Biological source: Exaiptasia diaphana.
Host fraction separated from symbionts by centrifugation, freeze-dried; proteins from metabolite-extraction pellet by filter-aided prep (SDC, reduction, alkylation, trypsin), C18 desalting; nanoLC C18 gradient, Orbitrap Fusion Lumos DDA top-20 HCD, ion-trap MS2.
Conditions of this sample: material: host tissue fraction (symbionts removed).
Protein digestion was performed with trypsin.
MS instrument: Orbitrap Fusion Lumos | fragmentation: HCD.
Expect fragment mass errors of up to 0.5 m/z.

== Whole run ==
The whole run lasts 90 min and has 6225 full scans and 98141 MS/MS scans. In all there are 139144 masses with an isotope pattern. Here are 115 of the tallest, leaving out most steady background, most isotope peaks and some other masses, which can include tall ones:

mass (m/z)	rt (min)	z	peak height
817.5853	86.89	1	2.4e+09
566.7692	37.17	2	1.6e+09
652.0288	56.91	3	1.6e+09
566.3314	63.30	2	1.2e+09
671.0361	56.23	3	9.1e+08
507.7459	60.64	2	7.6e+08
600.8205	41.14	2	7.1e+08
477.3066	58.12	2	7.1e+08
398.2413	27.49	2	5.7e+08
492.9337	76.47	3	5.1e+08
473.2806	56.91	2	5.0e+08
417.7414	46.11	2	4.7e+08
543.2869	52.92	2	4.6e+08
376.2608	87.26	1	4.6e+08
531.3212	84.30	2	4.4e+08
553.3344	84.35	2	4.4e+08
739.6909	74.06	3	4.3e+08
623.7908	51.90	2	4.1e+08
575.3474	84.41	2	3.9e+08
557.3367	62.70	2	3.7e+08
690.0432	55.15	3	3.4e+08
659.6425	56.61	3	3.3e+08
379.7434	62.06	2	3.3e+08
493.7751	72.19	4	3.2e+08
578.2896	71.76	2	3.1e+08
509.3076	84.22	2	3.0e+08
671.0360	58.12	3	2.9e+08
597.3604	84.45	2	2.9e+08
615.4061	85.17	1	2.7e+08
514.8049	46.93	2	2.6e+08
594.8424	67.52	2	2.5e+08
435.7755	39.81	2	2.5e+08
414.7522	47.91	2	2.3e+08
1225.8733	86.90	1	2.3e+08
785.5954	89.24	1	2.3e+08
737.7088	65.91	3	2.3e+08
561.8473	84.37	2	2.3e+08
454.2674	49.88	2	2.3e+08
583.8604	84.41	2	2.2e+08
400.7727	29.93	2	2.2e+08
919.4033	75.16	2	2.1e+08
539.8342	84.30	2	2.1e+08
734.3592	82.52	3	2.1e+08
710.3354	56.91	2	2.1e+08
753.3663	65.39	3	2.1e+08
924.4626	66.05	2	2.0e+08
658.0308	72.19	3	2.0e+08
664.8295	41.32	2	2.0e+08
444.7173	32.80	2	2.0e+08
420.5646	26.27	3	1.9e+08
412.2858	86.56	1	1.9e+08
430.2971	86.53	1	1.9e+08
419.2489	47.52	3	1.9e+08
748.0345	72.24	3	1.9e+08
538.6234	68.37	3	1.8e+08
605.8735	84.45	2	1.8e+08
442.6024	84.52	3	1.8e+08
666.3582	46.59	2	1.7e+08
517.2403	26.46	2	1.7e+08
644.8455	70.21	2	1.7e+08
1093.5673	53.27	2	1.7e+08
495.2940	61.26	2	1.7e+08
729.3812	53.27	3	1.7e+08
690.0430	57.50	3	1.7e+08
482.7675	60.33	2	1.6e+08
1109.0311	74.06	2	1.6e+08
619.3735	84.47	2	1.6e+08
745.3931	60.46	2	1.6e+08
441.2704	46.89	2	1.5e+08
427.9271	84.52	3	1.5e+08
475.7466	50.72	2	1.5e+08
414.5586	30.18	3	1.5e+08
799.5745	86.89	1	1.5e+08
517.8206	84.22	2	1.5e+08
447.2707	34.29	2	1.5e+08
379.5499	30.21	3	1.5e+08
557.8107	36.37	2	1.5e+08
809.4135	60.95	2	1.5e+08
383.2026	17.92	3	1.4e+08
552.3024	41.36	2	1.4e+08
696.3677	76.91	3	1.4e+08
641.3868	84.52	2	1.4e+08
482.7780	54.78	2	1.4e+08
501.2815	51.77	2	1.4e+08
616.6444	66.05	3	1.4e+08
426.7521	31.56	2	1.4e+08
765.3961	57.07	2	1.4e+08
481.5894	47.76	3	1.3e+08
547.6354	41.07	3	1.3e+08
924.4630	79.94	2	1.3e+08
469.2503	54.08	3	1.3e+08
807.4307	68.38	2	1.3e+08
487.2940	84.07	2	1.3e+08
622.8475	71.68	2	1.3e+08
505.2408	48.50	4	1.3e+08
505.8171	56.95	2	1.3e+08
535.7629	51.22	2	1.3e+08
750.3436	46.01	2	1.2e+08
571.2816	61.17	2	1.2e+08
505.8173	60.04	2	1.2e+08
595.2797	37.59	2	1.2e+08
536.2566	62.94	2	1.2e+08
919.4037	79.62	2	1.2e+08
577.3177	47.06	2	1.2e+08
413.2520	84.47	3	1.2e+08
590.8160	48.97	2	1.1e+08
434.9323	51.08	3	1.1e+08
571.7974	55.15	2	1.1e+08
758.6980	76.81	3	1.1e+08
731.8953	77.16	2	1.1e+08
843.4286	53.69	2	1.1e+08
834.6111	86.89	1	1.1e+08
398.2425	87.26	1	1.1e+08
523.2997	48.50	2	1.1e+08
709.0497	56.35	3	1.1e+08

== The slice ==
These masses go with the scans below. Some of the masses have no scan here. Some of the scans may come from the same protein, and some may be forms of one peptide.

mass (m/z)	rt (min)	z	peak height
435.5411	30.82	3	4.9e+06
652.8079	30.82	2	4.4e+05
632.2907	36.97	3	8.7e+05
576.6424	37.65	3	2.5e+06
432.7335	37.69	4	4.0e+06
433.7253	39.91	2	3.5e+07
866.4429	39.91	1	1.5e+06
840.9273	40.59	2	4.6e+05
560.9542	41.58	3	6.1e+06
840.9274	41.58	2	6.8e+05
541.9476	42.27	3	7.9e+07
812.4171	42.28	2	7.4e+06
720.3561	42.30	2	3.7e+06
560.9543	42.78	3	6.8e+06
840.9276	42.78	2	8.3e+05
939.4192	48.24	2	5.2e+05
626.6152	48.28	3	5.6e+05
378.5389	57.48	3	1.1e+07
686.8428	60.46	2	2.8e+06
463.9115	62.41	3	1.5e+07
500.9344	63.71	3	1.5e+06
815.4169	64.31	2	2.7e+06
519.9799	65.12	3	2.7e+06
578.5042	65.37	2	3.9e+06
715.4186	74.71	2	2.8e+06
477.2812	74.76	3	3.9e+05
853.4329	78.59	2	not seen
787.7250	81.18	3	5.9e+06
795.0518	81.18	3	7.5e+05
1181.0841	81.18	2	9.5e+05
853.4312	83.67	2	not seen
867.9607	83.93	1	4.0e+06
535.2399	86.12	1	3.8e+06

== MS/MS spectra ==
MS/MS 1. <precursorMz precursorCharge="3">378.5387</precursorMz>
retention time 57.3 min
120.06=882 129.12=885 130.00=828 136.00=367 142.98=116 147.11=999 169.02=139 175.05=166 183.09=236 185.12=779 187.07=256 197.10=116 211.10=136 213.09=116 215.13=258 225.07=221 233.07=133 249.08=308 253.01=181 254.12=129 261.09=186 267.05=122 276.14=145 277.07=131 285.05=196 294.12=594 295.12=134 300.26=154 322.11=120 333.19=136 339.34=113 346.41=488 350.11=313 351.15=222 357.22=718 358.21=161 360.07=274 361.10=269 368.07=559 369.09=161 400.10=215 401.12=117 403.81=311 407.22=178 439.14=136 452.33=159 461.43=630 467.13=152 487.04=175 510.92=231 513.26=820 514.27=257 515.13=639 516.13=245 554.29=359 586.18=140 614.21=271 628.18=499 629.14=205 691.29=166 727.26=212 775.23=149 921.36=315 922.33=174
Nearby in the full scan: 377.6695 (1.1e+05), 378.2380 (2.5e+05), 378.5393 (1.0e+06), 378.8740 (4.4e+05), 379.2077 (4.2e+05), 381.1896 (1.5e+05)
Interpretation: LVDDHFLFK
Confidence in the match: 99%
Annotation: 120.06: imm(F) | 129.12: y1-H2O | 147.11: y1 | 185.12: a2 | 213.09: b2 | 276.14: y2-H2O | 294.12: y2 | 346.41: y5²⁺ | 403.81: y6²⁺ | 407.22: y3 | 461.43: y7²⁺ | 510.92: y8²⁺ | 554.29: y4 | 691.29: y5 | 727.26: b6 | 921.36: y7 | 922.33: y7 M+1

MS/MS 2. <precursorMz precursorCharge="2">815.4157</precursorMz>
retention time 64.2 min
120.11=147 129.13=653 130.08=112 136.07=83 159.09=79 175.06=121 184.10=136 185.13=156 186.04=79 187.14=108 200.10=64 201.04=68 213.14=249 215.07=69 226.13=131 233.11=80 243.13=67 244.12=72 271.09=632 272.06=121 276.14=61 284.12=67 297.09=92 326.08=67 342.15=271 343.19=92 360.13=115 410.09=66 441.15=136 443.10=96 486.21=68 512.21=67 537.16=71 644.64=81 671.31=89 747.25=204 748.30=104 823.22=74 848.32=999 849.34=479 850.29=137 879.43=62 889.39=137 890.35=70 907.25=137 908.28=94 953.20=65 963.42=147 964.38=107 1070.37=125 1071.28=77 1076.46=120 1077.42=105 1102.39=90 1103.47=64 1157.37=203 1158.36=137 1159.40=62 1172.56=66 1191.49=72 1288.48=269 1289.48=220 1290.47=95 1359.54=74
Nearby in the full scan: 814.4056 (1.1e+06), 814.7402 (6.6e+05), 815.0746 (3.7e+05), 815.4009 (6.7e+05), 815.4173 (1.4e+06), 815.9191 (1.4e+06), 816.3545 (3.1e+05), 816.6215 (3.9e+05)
Interpretation: (cam)-VNAPDLDPSNVYIR
Confidence in the match: 65%
Annotation: 129.13: a1 | 136.07: imm(Y) | 175.06: y1 | 243.13: a2 | 271.09: b2 | 342.15: b3 | 537.16: b5-NH3 | 671.31: y12-H2O²⁺ | 848.32: y7 | 849.34: y7 M+1 | 879.43: b8 | 963.42: y8 | 964.38: y8 M+1 | 1076.46: y9 | 1191.49: y10 | 1288.48: y11 | 1289.48: y11 M+1 | 1359.54: y12

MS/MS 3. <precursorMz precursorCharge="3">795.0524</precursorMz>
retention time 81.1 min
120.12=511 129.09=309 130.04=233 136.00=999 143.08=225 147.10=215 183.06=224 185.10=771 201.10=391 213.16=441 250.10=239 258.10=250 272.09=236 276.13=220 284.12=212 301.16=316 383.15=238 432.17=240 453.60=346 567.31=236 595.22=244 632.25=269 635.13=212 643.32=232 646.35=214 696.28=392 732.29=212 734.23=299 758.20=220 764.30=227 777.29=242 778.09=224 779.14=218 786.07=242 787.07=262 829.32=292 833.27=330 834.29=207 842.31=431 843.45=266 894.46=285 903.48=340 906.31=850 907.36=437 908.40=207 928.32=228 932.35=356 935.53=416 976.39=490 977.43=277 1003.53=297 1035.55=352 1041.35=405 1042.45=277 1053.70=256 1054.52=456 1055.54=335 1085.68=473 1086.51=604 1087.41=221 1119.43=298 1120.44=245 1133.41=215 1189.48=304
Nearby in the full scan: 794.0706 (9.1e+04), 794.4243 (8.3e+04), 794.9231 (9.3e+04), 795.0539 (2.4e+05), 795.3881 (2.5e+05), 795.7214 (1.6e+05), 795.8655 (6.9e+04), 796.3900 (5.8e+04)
Interpretation: VLTSLTGDLAGTYYPLTGM(ox)DEK with a sodium ion in place of a proton (+21.982 Da); the site is not settled
Confidence in the match: 40%
Annotation: 129.09: y1-H2O | 136.00: imm(Y) | 147.10: y1 | 185.10: a2 | 213.16: b2 | 276.13: y2 | 383.15: b4-H2O | 567.31: b12-H2O²⁺ | 595.22: y5 | 696.28: y6 | 906.31: y8 | 907.36: y8 M+1 | 935.53: y17²⁺ | 1035.55: y19²⁺ | 1054.52: b20²⁺ | 1119.43: b21²⁺

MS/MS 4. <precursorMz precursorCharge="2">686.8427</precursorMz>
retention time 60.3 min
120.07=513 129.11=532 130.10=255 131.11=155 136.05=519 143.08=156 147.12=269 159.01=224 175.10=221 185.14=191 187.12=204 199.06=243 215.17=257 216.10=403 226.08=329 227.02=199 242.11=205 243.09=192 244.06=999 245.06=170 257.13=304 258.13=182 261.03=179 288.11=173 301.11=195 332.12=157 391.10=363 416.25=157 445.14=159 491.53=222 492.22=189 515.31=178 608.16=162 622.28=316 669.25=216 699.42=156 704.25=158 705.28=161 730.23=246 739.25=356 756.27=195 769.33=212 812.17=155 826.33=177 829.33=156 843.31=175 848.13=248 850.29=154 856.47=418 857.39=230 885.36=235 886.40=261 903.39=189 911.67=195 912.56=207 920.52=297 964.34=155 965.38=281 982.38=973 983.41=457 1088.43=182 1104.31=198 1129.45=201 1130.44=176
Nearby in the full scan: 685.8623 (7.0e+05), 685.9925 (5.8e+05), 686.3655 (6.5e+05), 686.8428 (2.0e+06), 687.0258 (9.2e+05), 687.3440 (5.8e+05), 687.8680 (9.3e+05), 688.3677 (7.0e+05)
Interpretation: NEFPELLND(cam)PK
Confidence in the match: 60%
Annotation: 120.07: imm(F) | 147.12: y1 | 216.10: a2 | 226.08: y2-H2O or b2-H2O | 244.06: y2 | 391.10: b3 | 416.25: y3 | 730.23: b6 | 756.27: y6 | 826.33: b7-NH3 | 843.31: b7 | 885.36: y7 | 965.38: y8-NH3 | 982.38: y8 | 983.41: y8 M+1 | 1129.45: y9 or b9

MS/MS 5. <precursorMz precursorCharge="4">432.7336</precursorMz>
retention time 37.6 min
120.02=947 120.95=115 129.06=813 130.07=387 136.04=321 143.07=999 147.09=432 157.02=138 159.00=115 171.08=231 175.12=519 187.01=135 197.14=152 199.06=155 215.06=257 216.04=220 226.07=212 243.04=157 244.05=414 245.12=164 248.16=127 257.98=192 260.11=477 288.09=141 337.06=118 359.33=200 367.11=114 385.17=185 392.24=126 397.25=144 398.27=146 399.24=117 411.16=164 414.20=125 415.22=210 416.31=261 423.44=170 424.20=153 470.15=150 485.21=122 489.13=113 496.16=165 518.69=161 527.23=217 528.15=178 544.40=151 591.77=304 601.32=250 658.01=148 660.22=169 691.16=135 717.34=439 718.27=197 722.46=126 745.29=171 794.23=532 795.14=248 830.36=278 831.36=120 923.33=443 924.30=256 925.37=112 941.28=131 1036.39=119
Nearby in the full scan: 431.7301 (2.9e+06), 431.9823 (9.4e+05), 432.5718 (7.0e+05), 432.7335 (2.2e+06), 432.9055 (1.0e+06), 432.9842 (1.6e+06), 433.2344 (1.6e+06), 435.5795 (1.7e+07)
Interpretation: AVNEIDKQLGFQHTK
Confidence in the match: 99%
Annotation: 120.02: imm(F) | 129.06: y1-H2O | 143.07: a2 | 147.09: y1 | 171.08: b2 | 248.16: y2 | 359.33: y6²⁺ | 385.17: y3 | 414.20: b4 | 527.23: b5 | 601.32: y10²⁺ | 658.01: y11²⁺ | 660.22: y5 | 717.34: y6 | 718.27: y6 M+1 | 722.46: y12²⁺ | 830.36: y7 | 831.36: y7 M+1

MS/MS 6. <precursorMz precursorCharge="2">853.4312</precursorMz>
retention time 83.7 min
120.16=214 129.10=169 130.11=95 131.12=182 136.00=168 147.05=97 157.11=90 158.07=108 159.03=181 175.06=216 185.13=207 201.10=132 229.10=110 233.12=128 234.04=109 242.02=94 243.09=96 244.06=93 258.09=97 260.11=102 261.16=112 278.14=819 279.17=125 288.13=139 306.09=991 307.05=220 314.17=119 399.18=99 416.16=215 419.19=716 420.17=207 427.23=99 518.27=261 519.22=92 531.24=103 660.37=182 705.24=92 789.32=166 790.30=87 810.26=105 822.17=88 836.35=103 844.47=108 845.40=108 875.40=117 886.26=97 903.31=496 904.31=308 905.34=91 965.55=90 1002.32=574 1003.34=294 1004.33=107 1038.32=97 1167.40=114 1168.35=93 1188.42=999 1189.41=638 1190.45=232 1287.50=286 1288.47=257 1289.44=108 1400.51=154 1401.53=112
Interpretation: (cam)-TFLVWVNEEDQLR
Confidence in the match: 70%
Annotation: 120.16: imm(F) | 131.12: a1 | 157.11: y1-H2O | 158.07: y1-NH3 | 175.06: y1 | 278.14: a2 | 288.13: y2 or b2-H2O | 306.09: b2 | 399.18: y3-NH3 | 416.16: y3 | 419.19: b3 | 420.17: b3 M+1 | 518.27: b4 | 519.22: b4 M+1 | 531.24: y4 | 660.37: y5 | 789.32: y6 | 790.30: y6 M+1 | 844.47: p-H2O²⁺ | 903.31: y7 | 904.31: y7 M+1 | 1002.32: y8 | 1003.34: y8 M+1 | 1188.42: y9 | 1189.41: y9 M+1 | 1287.50: y10 | 1288.47: y10 M+1 | 1400.51: b11-H2O or y11

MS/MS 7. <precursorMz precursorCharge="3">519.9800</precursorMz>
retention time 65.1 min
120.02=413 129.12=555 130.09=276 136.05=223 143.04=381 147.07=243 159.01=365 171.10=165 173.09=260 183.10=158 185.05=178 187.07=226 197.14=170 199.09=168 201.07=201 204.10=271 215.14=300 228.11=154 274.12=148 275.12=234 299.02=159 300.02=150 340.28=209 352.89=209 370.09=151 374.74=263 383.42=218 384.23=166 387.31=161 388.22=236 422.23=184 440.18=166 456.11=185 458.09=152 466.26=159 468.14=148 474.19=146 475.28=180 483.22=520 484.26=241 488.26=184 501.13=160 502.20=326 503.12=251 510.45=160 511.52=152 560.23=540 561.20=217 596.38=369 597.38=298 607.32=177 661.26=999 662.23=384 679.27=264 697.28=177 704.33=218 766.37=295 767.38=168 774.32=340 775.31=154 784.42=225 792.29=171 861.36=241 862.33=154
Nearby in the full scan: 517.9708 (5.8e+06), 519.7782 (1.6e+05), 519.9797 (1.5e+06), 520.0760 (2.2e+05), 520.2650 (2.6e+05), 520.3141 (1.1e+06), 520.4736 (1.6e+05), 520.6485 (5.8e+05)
Interpretation: KVVGVLTSLTGDLAGK
Confidence in the match: 99%
Annotation: 129.12: y1-H2O | 147.07: y1 | 187.07: y2-NH3 | 204.10: y2 | 228.11: b2 | 275.12: y3 | 388.22: y4 | 466.26: b5-NH3 | 483.22: b5 | 560.23: y6 | 561.20: y6 M+1 | 596.38: b6 | 661.26: y7 | 662.23: y7 M+1 | 766.37: b8-H2O | 767.38: b8-H2O M+1 | 774.32: y8 | 775.31: y8 M+1 | 784.42: b8 | 861.36: y9 | 862.33: y9 M+1

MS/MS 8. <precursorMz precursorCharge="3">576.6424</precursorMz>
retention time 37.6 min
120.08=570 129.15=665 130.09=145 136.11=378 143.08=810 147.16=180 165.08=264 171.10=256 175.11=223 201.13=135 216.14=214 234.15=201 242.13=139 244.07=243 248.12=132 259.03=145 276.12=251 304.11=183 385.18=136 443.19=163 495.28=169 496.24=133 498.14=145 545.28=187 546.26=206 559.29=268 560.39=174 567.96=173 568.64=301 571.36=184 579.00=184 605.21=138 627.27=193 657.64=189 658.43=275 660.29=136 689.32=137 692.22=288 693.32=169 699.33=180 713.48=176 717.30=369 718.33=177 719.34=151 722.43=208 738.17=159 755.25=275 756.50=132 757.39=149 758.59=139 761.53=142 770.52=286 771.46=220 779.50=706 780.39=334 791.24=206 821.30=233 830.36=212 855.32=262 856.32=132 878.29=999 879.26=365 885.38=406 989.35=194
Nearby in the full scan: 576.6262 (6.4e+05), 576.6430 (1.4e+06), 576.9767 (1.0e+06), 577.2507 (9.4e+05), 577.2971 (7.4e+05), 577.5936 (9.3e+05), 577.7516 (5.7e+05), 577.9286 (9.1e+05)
The same neutral mass as scan 5, at another charge and at about the same time. Recurring here: that scan's b2, y1, y2, y3, y5, y6, y7 and y12²⁺.
Interpretation: AVNEIDKQLGFQHTK
Confidence in the match: 99%
Annotation: 120.08: imm(F) | 129.15: y1-H2O | 143.08: a2 | 147.16: y1 | 171.10: b2 | 248.12: y2 | 385.18: y3 | 495.28: y4-H2O | 660.29: y5 | 699.33: y6-H2O | 717.30: y6 | 718.33: y6 M+1 | 722.43: y12²⁺ | 770.52: b7 or y13-H2O²⁺ | 779.50: y13²⁺ | 830.36: y7

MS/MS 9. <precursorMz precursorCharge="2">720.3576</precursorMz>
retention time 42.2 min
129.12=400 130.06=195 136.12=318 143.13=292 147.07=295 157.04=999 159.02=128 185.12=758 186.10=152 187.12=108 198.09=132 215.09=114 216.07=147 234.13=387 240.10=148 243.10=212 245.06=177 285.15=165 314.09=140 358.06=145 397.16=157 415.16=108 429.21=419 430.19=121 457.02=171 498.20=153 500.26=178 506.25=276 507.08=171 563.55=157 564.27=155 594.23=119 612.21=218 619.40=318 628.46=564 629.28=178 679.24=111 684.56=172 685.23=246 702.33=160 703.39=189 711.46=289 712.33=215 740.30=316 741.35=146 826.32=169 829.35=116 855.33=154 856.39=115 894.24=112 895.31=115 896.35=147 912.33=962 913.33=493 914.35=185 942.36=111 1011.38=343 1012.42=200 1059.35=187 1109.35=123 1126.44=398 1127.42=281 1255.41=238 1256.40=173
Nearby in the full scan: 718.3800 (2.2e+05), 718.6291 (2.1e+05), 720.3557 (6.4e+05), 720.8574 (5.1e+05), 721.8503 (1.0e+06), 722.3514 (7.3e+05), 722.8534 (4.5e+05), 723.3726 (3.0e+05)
Interpretation: ALEDVGDKNTYSK
Confidence in the match: 99%
Annotation: 129.12: y1-H2O | 136.12: imm(Y) | 147.07: y1 | 157.04: a2 | 185.12: b2 | 216.07: y2-H2O | 234.13: y2 | 314.09: b3 | 397.16: y3 | 429.21: b4 | 430.19: b4 M+1 | 498.20: y4 | 500.26: a5 | 506.25: y9²⁺ | 594.23: y5-H2O | 612.21: y5 | 619.40: y11-H2O²⁺ | 628.46: y11²⁺ | 711.46: p-H2O²⁺ | 740.30: y6 | 741.35: y6 M+1 | 855.33: y7 | 895.31: y8-NH3 | 912.33: y8 | 913.33: y8 M+1 | 942.36: b9 | 1011.38: y9 | 1012.42: y9 M+1 | 1126.44: y10 | 1127.42: y10 M+1 | 1255.41: y11 | 1256.40: y11 M+1

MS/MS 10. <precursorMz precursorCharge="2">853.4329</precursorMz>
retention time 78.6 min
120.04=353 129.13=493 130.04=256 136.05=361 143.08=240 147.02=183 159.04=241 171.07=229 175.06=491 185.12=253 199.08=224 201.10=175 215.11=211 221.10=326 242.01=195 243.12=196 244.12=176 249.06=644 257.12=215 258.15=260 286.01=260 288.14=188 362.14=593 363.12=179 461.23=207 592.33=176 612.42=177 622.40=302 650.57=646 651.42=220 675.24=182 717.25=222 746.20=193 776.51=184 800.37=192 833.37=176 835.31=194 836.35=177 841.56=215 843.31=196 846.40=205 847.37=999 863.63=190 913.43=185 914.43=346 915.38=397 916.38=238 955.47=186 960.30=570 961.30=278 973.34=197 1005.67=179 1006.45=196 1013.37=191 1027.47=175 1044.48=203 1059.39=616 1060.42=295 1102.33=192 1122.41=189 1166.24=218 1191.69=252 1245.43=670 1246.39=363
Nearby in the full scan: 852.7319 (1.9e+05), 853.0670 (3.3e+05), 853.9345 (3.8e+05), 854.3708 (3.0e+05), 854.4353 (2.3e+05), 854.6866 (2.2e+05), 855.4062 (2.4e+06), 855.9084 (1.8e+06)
Interpretation: TFLVWVNEE(cam)DQLR
Confidence in the match: 35%
Other candidates: TFLVWVNEED(cam)QLR 35%
The doubt is over which residue is modified.
Annotation, assuming the first: 120.04: imm(F) | 159.04: imm(W) | 175.06: y1 | 221.10: a2 | 249.06: b2 | 288.14: y2 | 362.14: b3 | 363.12: b3 M+1 | 461.23: b4 | 717.25: y5 | 746.20: b6 | 843.31: b7-NH3 | 846.40: y6 | 960.30: y7 | 961.30: y7 M+1 | 1059.39: y8 | 1060.42: y8 M+1 | 1245.43: y9 | 1246.39: y9 M+1

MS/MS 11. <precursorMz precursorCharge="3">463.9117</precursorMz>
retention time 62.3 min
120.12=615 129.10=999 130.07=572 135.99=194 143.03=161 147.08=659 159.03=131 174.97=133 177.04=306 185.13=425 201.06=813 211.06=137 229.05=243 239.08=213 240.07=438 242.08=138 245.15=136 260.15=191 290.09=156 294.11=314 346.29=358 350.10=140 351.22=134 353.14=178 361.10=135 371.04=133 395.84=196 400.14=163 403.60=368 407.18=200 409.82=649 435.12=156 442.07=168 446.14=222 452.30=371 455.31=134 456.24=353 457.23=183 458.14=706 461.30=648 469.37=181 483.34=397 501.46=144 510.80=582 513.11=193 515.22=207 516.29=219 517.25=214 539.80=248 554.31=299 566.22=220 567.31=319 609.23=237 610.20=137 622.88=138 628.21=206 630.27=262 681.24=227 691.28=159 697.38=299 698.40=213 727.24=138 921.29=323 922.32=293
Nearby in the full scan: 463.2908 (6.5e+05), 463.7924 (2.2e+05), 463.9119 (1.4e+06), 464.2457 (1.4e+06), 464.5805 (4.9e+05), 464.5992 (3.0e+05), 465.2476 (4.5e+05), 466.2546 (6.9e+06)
Against scan 1, this peptide measures about 256.12 Da heavier. The peaks in common include scan 1's y3, y4, y5, y5²⁺, y6²⁺, y7, y7²⁺ and y8²⁺. Moved by the same mass: scan 1's b2 to 469.37 (b4 here).
Interpretation: QQLVDDHFLFK
Confidence in the match: 99%
Annotation: 120.12: imm(F) | 129.10: y1-H2O or b2²⁺ | 147.08: y1 | 229.05: a2 | 239.08: b2-H2O | 294.11: y2 | 346.29: y5²⁺ | 350.10: b6²⁺ | 353.14: b3-NH3 | 403.60: y6²⁺ | 407.18: y3 | 409.82: b7-H2O²⁺ | 458.14: p-H2O³⁺ | 461.30: y7²⁺ | 469.37: b4 | 483.34: b8-H2O²⁺ | 510.80: y8²⁺ | 554.31: y4 | 567.31: y9²⁺ | 691.28: y5 | 921.29: y7

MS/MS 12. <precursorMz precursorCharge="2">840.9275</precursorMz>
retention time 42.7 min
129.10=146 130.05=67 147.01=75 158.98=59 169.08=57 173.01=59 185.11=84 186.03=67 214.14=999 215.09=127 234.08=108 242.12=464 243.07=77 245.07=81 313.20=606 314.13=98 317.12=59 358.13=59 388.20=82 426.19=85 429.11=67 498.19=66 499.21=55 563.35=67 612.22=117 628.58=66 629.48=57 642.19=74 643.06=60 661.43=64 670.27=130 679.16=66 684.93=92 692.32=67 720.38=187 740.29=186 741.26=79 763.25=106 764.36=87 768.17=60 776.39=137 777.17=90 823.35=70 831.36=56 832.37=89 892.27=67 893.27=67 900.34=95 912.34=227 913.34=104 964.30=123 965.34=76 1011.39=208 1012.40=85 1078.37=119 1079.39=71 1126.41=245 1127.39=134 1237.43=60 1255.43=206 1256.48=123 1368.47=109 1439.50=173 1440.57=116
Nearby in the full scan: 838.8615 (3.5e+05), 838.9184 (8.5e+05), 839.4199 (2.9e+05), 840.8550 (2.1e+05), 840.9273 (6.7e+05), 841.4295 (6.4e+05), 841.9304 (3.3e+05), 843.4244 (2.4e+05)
Against scan 9, the neutral mass is about 241.14 Da heavier. Shared peaks include scan 9's y2, y4, y5, y6, y8, y9, y10 and y11. Moved by the same mass: that scan's b2 to 426.19 (b4 here), b4 to 670.27 (b6 here).
Interpretation: (cam)-AIALEDVGDKNTYSK
Confidence in the match: 85%
Annotation: 129.10: b1 or y1-H2O | 147.01: y1 | 214.14: a2 | 234.08: y2 | 242.12: b2 | 313.20: b3 | 426.19: b4 | 498.19: y4 | 612.22: y5 | 642.19: a6 | 670.27: b6 | 684.93: y12²⁺ | 720.38: y13²⁺ | 740.29: y6 | 741.26: y6 M+1 | 912.34: y8 | 913.34: y8 M+1 | 1011.39: y9 | 1012.40: y9 M+1 | 1126.41: y10 | 1127.39: y10 M+1 | 1237.43: y11-H2O | 1255.43: y11 | 1256.48: y11 M+1 | 1368.47: y12 | 1439.50: y13 | 1440.57: y13 M+1

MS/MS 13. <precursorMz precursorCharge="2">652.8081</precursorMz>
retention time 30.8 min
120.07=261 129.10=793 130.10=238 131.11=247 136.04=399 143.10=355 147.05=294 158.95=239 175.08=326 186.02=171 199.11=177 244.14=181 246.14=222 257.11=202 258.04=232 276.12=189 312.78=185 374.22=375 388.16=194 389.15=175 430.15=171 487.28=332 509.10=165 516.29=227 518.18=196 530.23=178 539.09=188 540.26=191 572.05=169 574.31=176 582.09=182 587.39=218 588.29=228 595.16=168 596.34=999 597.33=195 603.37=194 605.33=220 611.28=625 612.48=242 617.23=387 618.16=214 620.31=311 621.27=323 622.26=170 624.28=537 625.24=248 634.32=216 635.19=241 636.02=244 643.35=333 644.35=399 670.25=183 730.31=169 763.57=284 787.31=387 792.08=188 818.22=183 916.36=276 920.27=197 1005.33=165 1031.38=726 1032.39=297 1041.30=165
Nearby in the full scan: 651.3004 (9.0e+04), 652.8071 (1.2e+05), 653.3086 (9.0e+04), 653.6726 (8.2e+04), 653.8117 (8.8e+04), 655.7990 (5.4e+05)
Interpretation: IC(cam)DEYHIQAR
Confidence in the match: 99%
Annotation: 136.04: imm(Y) | 175.08: y1 | 246.14: y2 or a2 | 312.78: y5²⁺ | 374.22: y3 | 487.28: y4 | 516.29: y8²⁺ | 518.18: b4 | 596.34: y9²⁺ | 624.28: y5 | 625.24: y5 M+1 | 787.31: y6 | 818.22: b6 | 916.36: y7 | 1031.38: y8 | 1032.39: y8 M+1 | 1041.30: b8-H2O

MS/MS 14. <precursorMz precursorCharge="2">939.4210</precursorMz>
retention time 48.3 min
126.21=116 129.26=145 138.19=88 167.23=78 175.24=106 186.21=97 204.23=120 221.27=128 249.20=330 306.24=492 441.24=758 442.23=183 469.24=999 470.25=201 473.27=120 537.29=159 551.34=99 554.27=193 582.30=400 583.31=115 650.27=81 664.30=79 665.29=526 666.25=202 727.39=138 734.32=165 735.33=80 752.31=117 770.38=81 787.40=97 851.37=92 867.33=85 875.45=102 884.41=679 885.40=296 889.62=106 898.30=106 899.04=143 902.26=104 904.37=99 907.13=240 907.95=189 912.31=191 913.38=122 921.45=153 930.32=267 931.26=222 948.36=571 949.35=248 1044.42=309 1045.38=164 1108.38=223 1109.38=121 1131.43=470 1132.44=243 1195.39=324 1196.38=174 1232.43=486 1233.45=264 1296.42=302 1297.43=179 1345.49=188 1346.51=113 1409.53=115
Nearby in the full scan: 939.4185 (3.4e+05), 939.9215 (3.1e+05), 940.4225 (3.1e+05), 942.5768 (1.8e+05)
Interpretation: (pyro)-QHGYLTSC(cam)PSNLGTGM(ox)R
Confidence in the match: 99%
Annotation: 175.24: y1 | 249.20: b2 | 306.24: b3 | 469.24: b4 | 470.25: b4 M+1 | 537.29: y5 | 554.27: a5 | 582.30: b5 | 583.31: b5 M+1 | 650.27: y6 | 665.29: b6-H2O | 752.31: b7-H2O | 770.38: b7 | 851.37: y8 | 912.31: b8-H2O | 913.38: b8-H2O M+1 | 948.36: y9 | 949.35: y9 M+1 | 1108.38: y10 | 1109.38: y10 M+1 | 1195.39: y11 | 1196.38: y11 M+1 | 1296.42: y12 | 1297.43: y12 M+1 | 1409.53: y13

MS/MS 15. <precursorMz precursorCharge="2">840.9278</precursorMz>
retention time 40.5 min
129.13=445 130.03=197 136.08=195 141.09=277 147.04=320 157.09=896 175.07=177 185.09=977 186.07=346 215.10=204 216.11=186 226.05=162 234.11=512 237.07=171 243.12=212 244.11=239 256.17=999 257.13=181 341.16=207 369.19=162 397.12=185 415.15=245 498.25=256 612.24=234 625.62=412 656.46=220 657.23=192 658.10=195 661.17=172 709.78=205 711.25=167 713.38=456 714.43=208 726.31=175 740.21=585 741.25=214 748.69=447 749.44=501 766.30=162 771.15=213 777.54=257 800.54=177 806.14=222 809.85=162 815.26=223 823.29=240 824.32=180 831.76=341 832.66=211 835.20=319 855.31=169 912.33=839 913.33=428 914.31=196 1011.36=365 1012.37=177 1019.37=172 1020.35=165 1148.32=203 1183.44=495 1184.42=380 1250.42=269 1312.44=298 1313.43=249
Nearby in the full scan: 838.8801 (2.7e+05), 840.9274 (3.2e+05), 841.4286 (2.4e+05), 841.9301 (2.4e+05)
The same precursor as scan 12, but 2 min earlier. A modification may sit on another residue here, which would move the fragments between the two sites. Shared peaks include scan 12's y1, y2, y5, y6, y8 and y9.
Interpretation: AIALED(cam)VGDKNTYSK
Confidence in the match: 70%
Other candidates: AIALE(cam)DVGDKNTYSK 5%
The doubt is over which residue is modified.
Annotation, assuming the first: 129.13: y1-H2O | 136.08: imm(Y) | 147.04: y1 | 157.09: a2 | 185.09: b2 | 234.11: y2 | 256.17: b3 | 341.16: a4 | 369.19: b4 | 397.12: y3 | 498.25: b5 or y4 | 612.24: y5 | 713.38: y12²⁺ | 740.21: y6 | 741.25: y6 M+1 | 748.69: y13²⁺ | 831.76: p-H2O²⁺ | 855.31: y7 | 912.33: y8 | 913.33: y8 M+1 | 1011.36: y9 | 1012.37: y9 M+1 | 1183.44: y10 | 1184.42: y10 M+1 | 1312.44: y11 | 1313.43: y11 M+1

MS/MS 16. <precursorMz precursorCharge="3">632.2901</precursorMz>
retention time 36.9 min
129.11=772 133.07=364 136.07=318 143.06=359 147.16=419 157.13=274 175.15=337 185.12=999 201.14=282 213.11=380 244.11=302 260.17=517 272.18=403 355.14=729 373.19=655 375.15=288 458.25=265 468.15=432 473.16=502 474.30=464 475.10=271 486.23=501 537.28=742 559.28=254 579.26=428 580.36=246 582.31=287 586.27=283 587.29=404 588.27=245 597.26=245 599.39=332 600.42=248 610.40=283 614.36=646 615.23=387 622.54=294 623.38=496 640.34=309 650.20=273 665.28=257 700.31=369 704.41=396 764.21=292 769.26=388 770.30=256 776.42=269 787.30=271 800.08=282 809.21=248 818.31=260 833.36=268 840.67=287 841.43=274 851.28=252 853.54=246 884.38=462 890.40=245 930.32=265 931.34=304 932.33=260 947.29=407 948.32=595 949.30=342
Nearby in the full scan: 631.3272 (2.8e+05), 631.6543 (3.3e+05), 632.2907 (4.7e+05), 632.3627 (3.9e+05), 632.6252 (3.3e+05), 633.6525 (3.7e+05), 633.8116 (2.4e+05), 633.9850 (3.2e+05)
Against scan 14, the neutral mass is about 17.02 Da heavier. Recurring here: that scan's y1, y5, y6, y8 and y9. Moved by the same mass: scan 14's b4 to 486.23, b5 to 599.39.
Interpretation: QHGYLTSC(cam)PSNLGTGM(ox)R
Confidence in the match: 99%
Annotation: 136.07: imm(Y) | 157.13: y1-H2O | 175.15: y1 | 458.25: a4 | 486.23: b4 | 537.28: y5 | 582.31: b5-NH3 | 599.39: b5 | 623.38: b11²⁺ | 650.20: y6 | 700.31: b6 | 764.21: y7 | 787.30: b7 or b15²⁺ | 851.28: y8 | 884.38: y16²⁺ | 947.29: b8 | 948.32: y9 | 949.30: y9 M+1

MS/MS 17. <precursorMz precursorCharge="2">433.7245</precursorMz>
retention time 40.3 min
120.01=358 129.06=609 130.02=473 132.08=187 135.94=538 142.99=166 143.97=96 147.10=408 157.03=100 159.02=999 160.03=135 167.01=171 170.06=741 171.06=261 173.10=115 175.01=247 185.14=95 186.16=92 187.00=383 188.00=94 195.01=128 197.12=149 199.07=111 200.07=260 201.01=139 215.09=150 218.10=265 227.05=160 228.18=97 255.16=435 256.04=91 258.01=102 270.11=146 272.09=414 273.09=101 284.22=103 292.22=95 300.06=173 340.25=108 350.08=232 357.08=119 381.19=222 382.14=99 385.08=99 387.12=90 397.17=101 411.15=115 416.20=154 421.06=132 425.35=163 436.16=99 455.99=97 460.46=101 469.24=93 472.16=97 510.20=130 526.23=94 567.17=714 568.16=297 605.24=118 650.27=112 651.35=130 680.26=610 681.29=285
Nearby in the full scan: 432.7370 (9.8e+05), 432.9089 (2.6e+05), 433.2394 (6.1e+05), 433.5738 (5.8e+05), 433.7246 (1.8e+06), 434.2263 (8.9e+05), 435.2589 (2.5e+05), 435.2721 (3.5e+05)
Interpretation: WLGEYAK
Confidence in the match: 99%
Annotation: 129.06: y1-H2O | 135.94: imm(Y) | 147.10: y1 | 200.07: y2-H2O | 218.10: y2 | 272.09: a2 | 284.22: y5²⁺ | 300.06: b2 | 357.08: b3 | 381.19: y3 | 510.20: y4 | 567.17: y5 | 568.16: y5 M+1 | 680.26: y6 | 681.29: y6 M+1

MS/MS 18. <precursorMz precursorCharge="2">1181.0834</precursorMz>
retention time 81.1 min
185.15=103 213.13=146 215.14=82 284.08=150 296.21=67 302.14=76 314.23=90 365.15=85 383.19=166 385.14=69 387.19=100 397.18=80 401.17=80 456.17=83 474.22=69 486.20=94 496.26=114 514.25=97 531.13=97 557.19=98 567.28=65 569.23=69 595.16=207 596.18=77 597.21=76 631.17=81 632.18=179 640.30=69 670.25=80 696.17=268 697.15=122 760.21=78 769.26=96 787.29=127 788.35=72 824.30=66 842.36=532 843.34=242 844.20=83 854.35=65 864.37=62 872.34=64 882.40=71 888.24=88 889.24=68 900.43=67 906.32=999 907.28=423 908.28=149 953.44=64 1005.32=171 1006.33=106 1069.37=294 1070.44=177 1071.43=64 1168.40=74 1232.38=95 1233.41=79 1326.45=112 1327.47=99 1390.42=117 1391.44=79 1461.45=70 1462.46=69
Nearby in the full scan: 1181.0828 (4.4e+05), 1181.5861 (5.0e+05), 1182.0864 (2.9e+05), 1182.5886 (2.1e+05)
Interpretation: VLTSLTGDLAGTYYPLTGM(ox)DEK
Confidence in the match: 99%
Annotation: 185.15: a2 | 213.13: b2 | 296.21: b3-H2O | 314.23: b3 | 383.19: b4-H2O | 401.17: b4 | 486.20: a5 | 496.26: b5-H2O | 514.25: b5 | 595.16: y5 | 596.18: y5 M+1 | 696.17: y6 | 697.15: y6 M+1 | 769.26: b8-H2O | 787.29: b8 | 788.35: b8 M+1 | 872.34: a9 | 882.40: b9-H2O | 888.24: y8-H2O | 900.43: b9 | 906.32: y8 | 907.28: y8 M+1 | 953.44: b10-H2O | 1069.37: y9 | 1070.44: y9 M+1 | 1232.38: y10 | 1233.41: y10 M+1 | 1390.42: y12 | 1391.44: y12 M+1 | 1461.45: y13 | 1462.46: y13 M+1

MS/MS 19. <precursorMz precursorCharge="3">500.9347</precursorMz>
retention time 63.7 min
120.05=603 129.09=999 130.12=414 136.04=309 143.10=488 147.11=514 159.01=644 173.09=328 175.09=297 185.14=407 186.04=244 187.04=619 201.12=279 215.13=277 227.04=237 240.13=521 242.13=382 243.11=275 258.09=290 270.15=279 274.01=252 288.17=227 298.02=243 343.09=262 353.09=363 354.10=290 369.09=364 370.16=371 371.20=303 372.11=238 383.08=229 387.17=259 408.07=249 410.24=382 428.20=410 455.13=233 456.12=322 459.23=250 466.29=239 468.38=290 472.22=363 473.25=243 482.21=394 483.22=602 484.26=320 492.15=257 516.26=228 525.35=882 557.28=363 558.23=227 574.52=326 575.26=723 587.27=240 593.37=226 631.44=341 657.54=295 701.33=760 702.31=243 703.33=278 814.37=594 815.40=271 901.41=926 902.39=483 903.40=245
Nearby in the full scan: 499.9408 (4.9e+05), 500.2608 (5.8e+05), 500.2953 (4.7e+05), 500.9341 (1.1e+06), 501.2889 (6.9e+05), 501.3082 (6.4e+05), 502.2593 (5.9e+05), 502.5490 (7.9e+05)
Interpretation: (pyro)-QQLVDDHFLFKK
Confidence in the match: 90%
Annotation: 120.05: imm(F) | 129.09: y1-H2O | 147.11: y1 | 240.13: b2 | 258.09: y2-NH3 | 274.01: y6³⁺ | 353.09: b3 | 410.24: y6²⁺ or b7²⁺ | 525.35: y8²⁺ | 575.26: y9²⁺ | 631.44: y10²⁺

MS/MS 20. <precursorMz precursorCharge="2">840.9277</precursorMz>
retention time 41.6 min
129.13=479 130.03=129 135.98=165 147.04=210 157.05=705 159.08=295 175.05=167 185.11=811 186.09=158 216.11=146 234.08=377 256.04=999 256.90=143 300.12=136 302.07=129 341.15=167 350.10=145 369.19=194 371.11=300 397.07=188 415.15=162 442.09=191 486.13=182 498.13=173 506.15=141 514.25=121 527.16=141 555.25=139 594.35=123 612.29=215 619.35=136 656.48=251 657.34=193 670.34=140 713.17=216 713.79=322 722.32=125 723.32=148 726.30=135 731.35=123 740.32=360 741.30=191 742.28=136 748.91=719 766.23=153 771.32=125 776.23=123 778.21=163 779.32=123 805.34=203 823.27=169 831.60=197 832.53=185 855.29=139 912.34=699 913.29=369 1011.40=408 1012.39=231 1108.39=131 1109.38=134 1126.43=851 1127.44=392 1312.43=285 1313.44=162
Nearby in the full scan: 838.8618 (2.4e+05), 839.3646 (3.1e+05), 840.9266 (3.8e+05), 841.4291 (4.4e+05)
The same precursor as scan 12. A modification may sit on another residue here, which would move the fragments between the two sites. Recurring here: scan 12's y1, y2, y4, y5, y6, y8, y9 and y10.
Interpretation: AIALE(cam)DVGDKNTYSK
Confidence in the match: 90%
Annotation: 129.13: y1-H2O | 135.98: imm(Y) | 147.04: y1 | 157.05: a2 | 185.11: b2 | 216.11: y2-H2O | 234.08: y2 | 256.04: b3 | 341.15: a4 | 369.19: b4 | 397.07: y3 | 498.13: y4 | 506.15: y9²⁺ | 527.16: a5 | 555.25: b5 | 612.29: y5 | 670.34: b6 | 713.79: y12²⁺ | 722.32: y6-H2O | 723.32: y6-NH3 | 740.32: y6 | 741.30: y6 M+1 | 748.91: y13²⁺ | 805.34: y14²⁺ | 855.29: y7 | 912.34: y8 | 913.29: y8 M+1 | 1011.40: y9 | 1012.39: y9 M+1 | 1126.43: y10 | 1127.44: y10 M+1 | 1312.43: y11 | 1313.44: y11 M+1

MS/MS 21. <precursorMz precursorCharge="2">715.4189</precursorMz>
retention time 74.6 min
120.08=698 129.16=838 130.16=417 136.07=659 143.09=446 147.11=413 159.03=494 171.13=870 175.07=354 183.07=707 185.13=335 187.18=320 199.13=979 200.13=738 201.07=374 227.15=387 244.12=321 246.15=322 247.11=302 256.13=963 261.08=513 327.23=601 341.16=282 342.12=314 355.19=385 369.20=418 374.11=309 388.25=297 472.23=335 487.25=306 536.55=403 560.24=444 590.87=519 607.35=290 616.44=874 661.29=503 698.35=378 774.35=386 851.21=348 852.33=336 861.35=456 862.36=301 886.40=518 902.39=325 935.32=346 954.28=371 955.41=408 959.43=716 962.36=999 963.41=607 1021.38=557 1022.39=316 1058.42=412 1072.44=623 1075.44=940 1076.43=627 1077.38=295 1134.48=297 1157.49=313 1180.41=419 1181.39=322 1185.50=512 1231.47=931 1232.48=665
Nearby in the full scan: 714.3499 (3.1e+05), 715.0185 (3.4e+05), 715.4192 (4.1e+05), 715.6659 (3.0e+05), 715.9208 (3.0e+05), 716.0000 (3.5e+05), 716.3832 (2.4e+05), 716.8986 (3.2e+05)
Compared with scan 7, this peptide measures about 128.09 Da lighter. Shared peaks include scan 7's y1, y4, y6, y7, y8 and y9. Moved by the same mass: that scan's b5 to 355.19 (b4 here).
Interpretation: VVGVLTSLTGDLAGK
Confidence in the match: 99%
Annotation: 147.11: y1 | 171.13: a2 | 199.13: b2 | 256.13: b3 | 355.19: b4 | 388.25: y4 | 560.24: y6 | 607.35: y13-H2O²⁺ | 616.44: y13²⁺ | 661.29: y7 | 774.35: y8 | 861.35: y9 | 862.36: y9 M+1 | 962.36: y10 | 963.41: y10 M+1 | 1075.44: y11 | 1076.43: y11 M+1 | 1231.47: y13 | 1232.48: y13 M+1

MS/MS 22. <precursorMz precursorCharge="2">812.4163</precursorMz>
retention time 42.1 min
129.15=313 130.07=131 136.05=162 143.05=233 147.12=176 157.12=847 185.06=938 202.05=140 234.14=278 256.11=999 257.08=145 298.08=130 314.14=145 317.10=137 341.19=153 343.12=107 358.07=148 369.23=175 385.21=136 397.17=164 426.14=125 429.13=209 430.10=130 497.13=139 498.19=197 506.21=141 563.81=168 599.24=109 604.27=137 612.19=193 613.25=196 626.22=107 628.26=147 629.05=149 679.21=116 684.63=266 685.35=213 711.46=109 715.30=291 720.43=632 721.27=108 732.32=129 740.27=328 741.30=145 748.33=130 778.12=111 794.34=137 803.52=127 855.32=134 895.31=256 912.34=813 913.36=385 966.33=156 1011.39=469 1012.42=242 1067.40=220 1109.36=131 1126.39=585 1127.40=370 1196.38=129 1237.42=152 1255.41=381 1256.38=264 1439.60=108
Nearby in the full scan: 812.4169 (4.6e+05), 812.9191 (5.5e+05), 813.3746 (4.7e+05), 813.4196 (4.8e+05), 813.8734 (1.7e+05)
Against scan 12, this peptide measures about 57.02 Da lighter. The peaks in common include that scan's y5, y6, y8, y9, y10, y11, y13 and y13²⁺. Moved by the same mass: that scan's b2 to 185.06, b3 to 256.11, b4 to 369.23, b6 to 613.25.
Interpretation: AIALEDVGDKNTYSK
Confidence in the match: 99%
Annotation: 129.15: y1-H2O | 136.05: imm(Y) | 147.12: y1 | 157.12: a2 | 185.06: b2 | 234.14: y2 | 256.11: b3 | 341.19: a4 | 369.23: b4 | 397.17: y3 | 498.19: y4 or b5 | 506.21: y9²⁺ | 563.81: y10²⁺ or b11²⁺ | 612.19: y5 | 613.25: b6 | 628.26: y11²⁺ | 720.43: y13²⁺ | 740.27: y6 | 741.30: y6 M+1 | 803.52: p-H2O²⁺ | 855.32: y7 | 895.31: y8-NH3 | 912.34: y8 | 913.36: y8 M+1 | 1011.39: y9 | 1109.36: y10-NH3 or b11-NH3 | 1126.39: y10 | 1127.40: y10 M+1 | 1255.41: y11 | 1256.38: y11 M+1 | 1439.60: y13

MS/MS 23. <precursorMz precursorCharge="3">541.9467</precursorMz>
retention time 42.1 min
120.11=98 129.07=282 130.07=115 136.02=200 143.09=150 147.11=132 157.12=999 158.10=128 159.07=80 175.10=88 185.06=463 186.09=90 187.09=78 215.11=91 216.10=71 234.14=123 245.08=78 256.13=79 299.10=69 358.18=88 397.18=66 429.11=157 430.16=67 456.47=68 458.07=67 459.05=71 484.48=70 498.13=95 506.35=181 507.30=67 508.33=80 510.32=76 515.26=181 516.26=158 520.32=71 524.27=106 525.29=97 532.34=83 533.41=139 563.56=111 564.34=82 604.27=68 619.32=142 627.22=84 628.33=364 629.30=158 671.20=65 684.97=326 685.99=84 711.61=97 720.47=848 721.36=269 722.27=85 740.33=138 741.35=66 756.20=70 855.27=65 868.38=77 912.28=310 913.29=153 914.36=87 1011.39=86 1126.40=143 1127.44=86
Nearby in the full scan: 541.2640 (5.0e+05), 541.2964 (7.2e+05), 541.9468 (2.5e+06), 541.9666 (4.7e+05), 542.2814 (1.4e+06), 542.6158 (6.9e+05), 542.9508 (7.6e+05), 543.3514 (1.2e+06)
The same neutral mass as scan 22, in a different charge state and at about the same time. Recurring here: that scan's y3, y6, y7, y8, y9, y9²⁺, y11²⁺ and y13²⁺.
Interpretation: AIALEDVGDKNTYSK
Confidence in the match: 99%
Annotation: 129.07: y1-H2O | 136.02: imm(Y) | 147.11: y1 | 157.12: a2 | 185.06: b2 | 234.14: y2 | 256.13: b3 | 397.18: y3 | 498.13: y4 or b5 | 506.35: y9²⁺ | 563.56: y10²⁺ or b11²⁺ | 619.32: y11-H2O²⁺ | 628.33: y11²⁺ | 684.97: y12²⁺ | 720.47: y13²⁺ | 740.33: y6 | 741.35: y6 M+1 | 855.27: y7 | 912.28: y8 | 913.29: y8 M+1 | 1011.39: y9 | 1126.40: y10 or b11

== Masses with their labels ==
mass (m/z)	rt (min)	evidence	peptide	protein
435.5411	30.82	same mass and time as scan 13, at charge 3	IC(cam)DEYHIQAR	a variant or close relative of Arginine kinase (A0A913WVJ4)
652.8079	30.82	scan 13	IC(cam)DEYHIQAR	a variant or close relative of Arginine kinase (A0A913WVJ4)
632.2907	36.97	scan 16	QHGYLTSC(cam)PSNLGTGM(ox)R	Arginine kinase (A0A913WVJ4)
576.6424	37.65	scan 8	AVNEIDKQLGFQHTK	Arginine kinase (A0A913WVJ4)
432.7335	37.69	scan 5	AVNEIDKQLGFQHTK	Arginine kinase (A0A913WVJ4)
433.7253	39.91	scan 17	WLGEYAK	Transferrin-like domain-containing protein (A0A913YRB0)
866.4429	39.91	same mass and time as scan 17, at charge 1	WLGEYAK	Transferrin-like domain-containing protein (A0A913YRB0)
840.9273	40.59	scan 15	AIALED(cam)VGDKNTYSK (uncertain)	Transferrin-like domain-containing protein (A0A913YRB0), if the peptide is right
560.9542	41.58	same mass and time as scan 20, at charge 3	AIALE(cam)DVGDKNTYSK	Transferrin-like domain-containing protein (A0A913YRB0)
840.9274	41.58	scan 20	AIALE(cam)DVGDKNTYSK	Transferrin-like domain-containing protein (A0A913YRB0)
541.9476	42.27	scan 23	AIALEDVGDKNTYSK	Transferrin-like domain-containing protein (A0A913YRB0)
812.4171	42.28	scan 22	AIALEDVGDKNTYSK	Transferrin-like domain-containing protein (A0A913YRB0)
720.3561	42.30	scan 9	ALEDVGDKNTYSK	Transferrin-like domain-containing protein (A0A913YRB0)
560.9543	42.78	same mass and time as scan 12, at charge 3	(cam)-AIALEDVGDKNTYSK	Transferrin-like domain-containing protein (A0A913YRB0)
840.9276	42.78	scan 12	(cam)-AIALEDVGDKNTYSK	Transferrin-like domain-containing protein (A0A913YRB0)
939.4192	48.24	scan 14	(pyro)-QHGYLTSC(cam)PSNLGTGM(ox)R	Arginine kinase (A0A913WVJ4)
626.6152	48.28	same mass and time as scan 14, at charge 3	(pyro)-QHGYLTSC(cam)PSNLGTGM(ox)R	Arginine kinase (A0A913WVJ4)
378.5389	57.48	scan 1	LVDDHFLFK	Arginine kinase (A0A913WVJ4)
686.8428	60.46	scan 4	NEFPELLND(cam)PK (uncertain)	Arginine kinase (A0A913WVJ4), if the peptide is right
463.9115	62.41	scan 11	QQLVDDHFLFK	Arginine kinase (A0A913WVJ4)
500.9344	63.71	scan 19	(pyro)-QQLVDDHFLFKK	Arginine kinase (A0A913WVJ4)
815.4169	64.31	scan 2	(cam)-VNAPDLDPSNVYIR (uncertain)	Arginine kinase (A0A913WVJ4), if the peptide is right
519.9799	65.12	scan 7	KVVGVLTSLTGDLAGK	a variant or close relative of Arginine kinase (A0A913WVJ4)
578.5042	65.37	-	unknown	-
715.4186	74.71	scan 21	VVGVLTSLTGDLAGK	a variant or close relative of Arginine kinase (A0A913WVJ4)
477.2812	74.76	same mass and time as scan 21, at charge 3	VVGVLTSLTGDLAGK	a variant or close relative of Arginine kinase (A0A913WVJ4)
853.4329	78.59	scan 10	TFLVWVNEE(cam)DQLR (only a guess)	a variant or close relative of Arginine kinase (A0A913WVJ4), if the peptide is right
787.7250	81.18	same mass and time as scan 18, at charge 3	VLTSLTGDLAGTYYPLTGM(ox)DEK	Arginine kinase (A0A913WVJ4)
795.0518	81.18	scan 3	VLTSLTGDLAGTYYPLTGM(ox)DEK and a sodium ion in place of a proton (+21.982 Da), position not fixed by the fragments (only a guess)	Arginine kinase (A0A913WVJ4), if the peptide is right
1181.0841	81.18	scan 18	VLTSLTGDLAGTYYPLTGM(ox)DEK	Arginine kinase (A0A913WVJ4)
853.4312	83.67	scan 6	(cam)-TFLVWVNEEDQLR (uncertain)	a variant or close relative of Arginine kinase (A0A913WVJ4), if the peptide is right
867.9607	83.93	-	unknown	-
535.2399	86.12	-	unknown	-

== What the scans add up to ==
- Scans 1, 5, 7, 8, 11, 13, 14, 16, 18, 19 and 21: 9 peptides of Arginine kinase (A0A913WVJ4) or of its close relatives. Scans 2, 3, 4, 6 and 10 may belong here too.
- Scans 9, 12, 17, 20, 22 and 23: 3 peptides of Transferrin-like domain-containing protein (A0A913YRB0). These scans cover residues 713-734 of its 773 residues. Scan 15 may belong here too.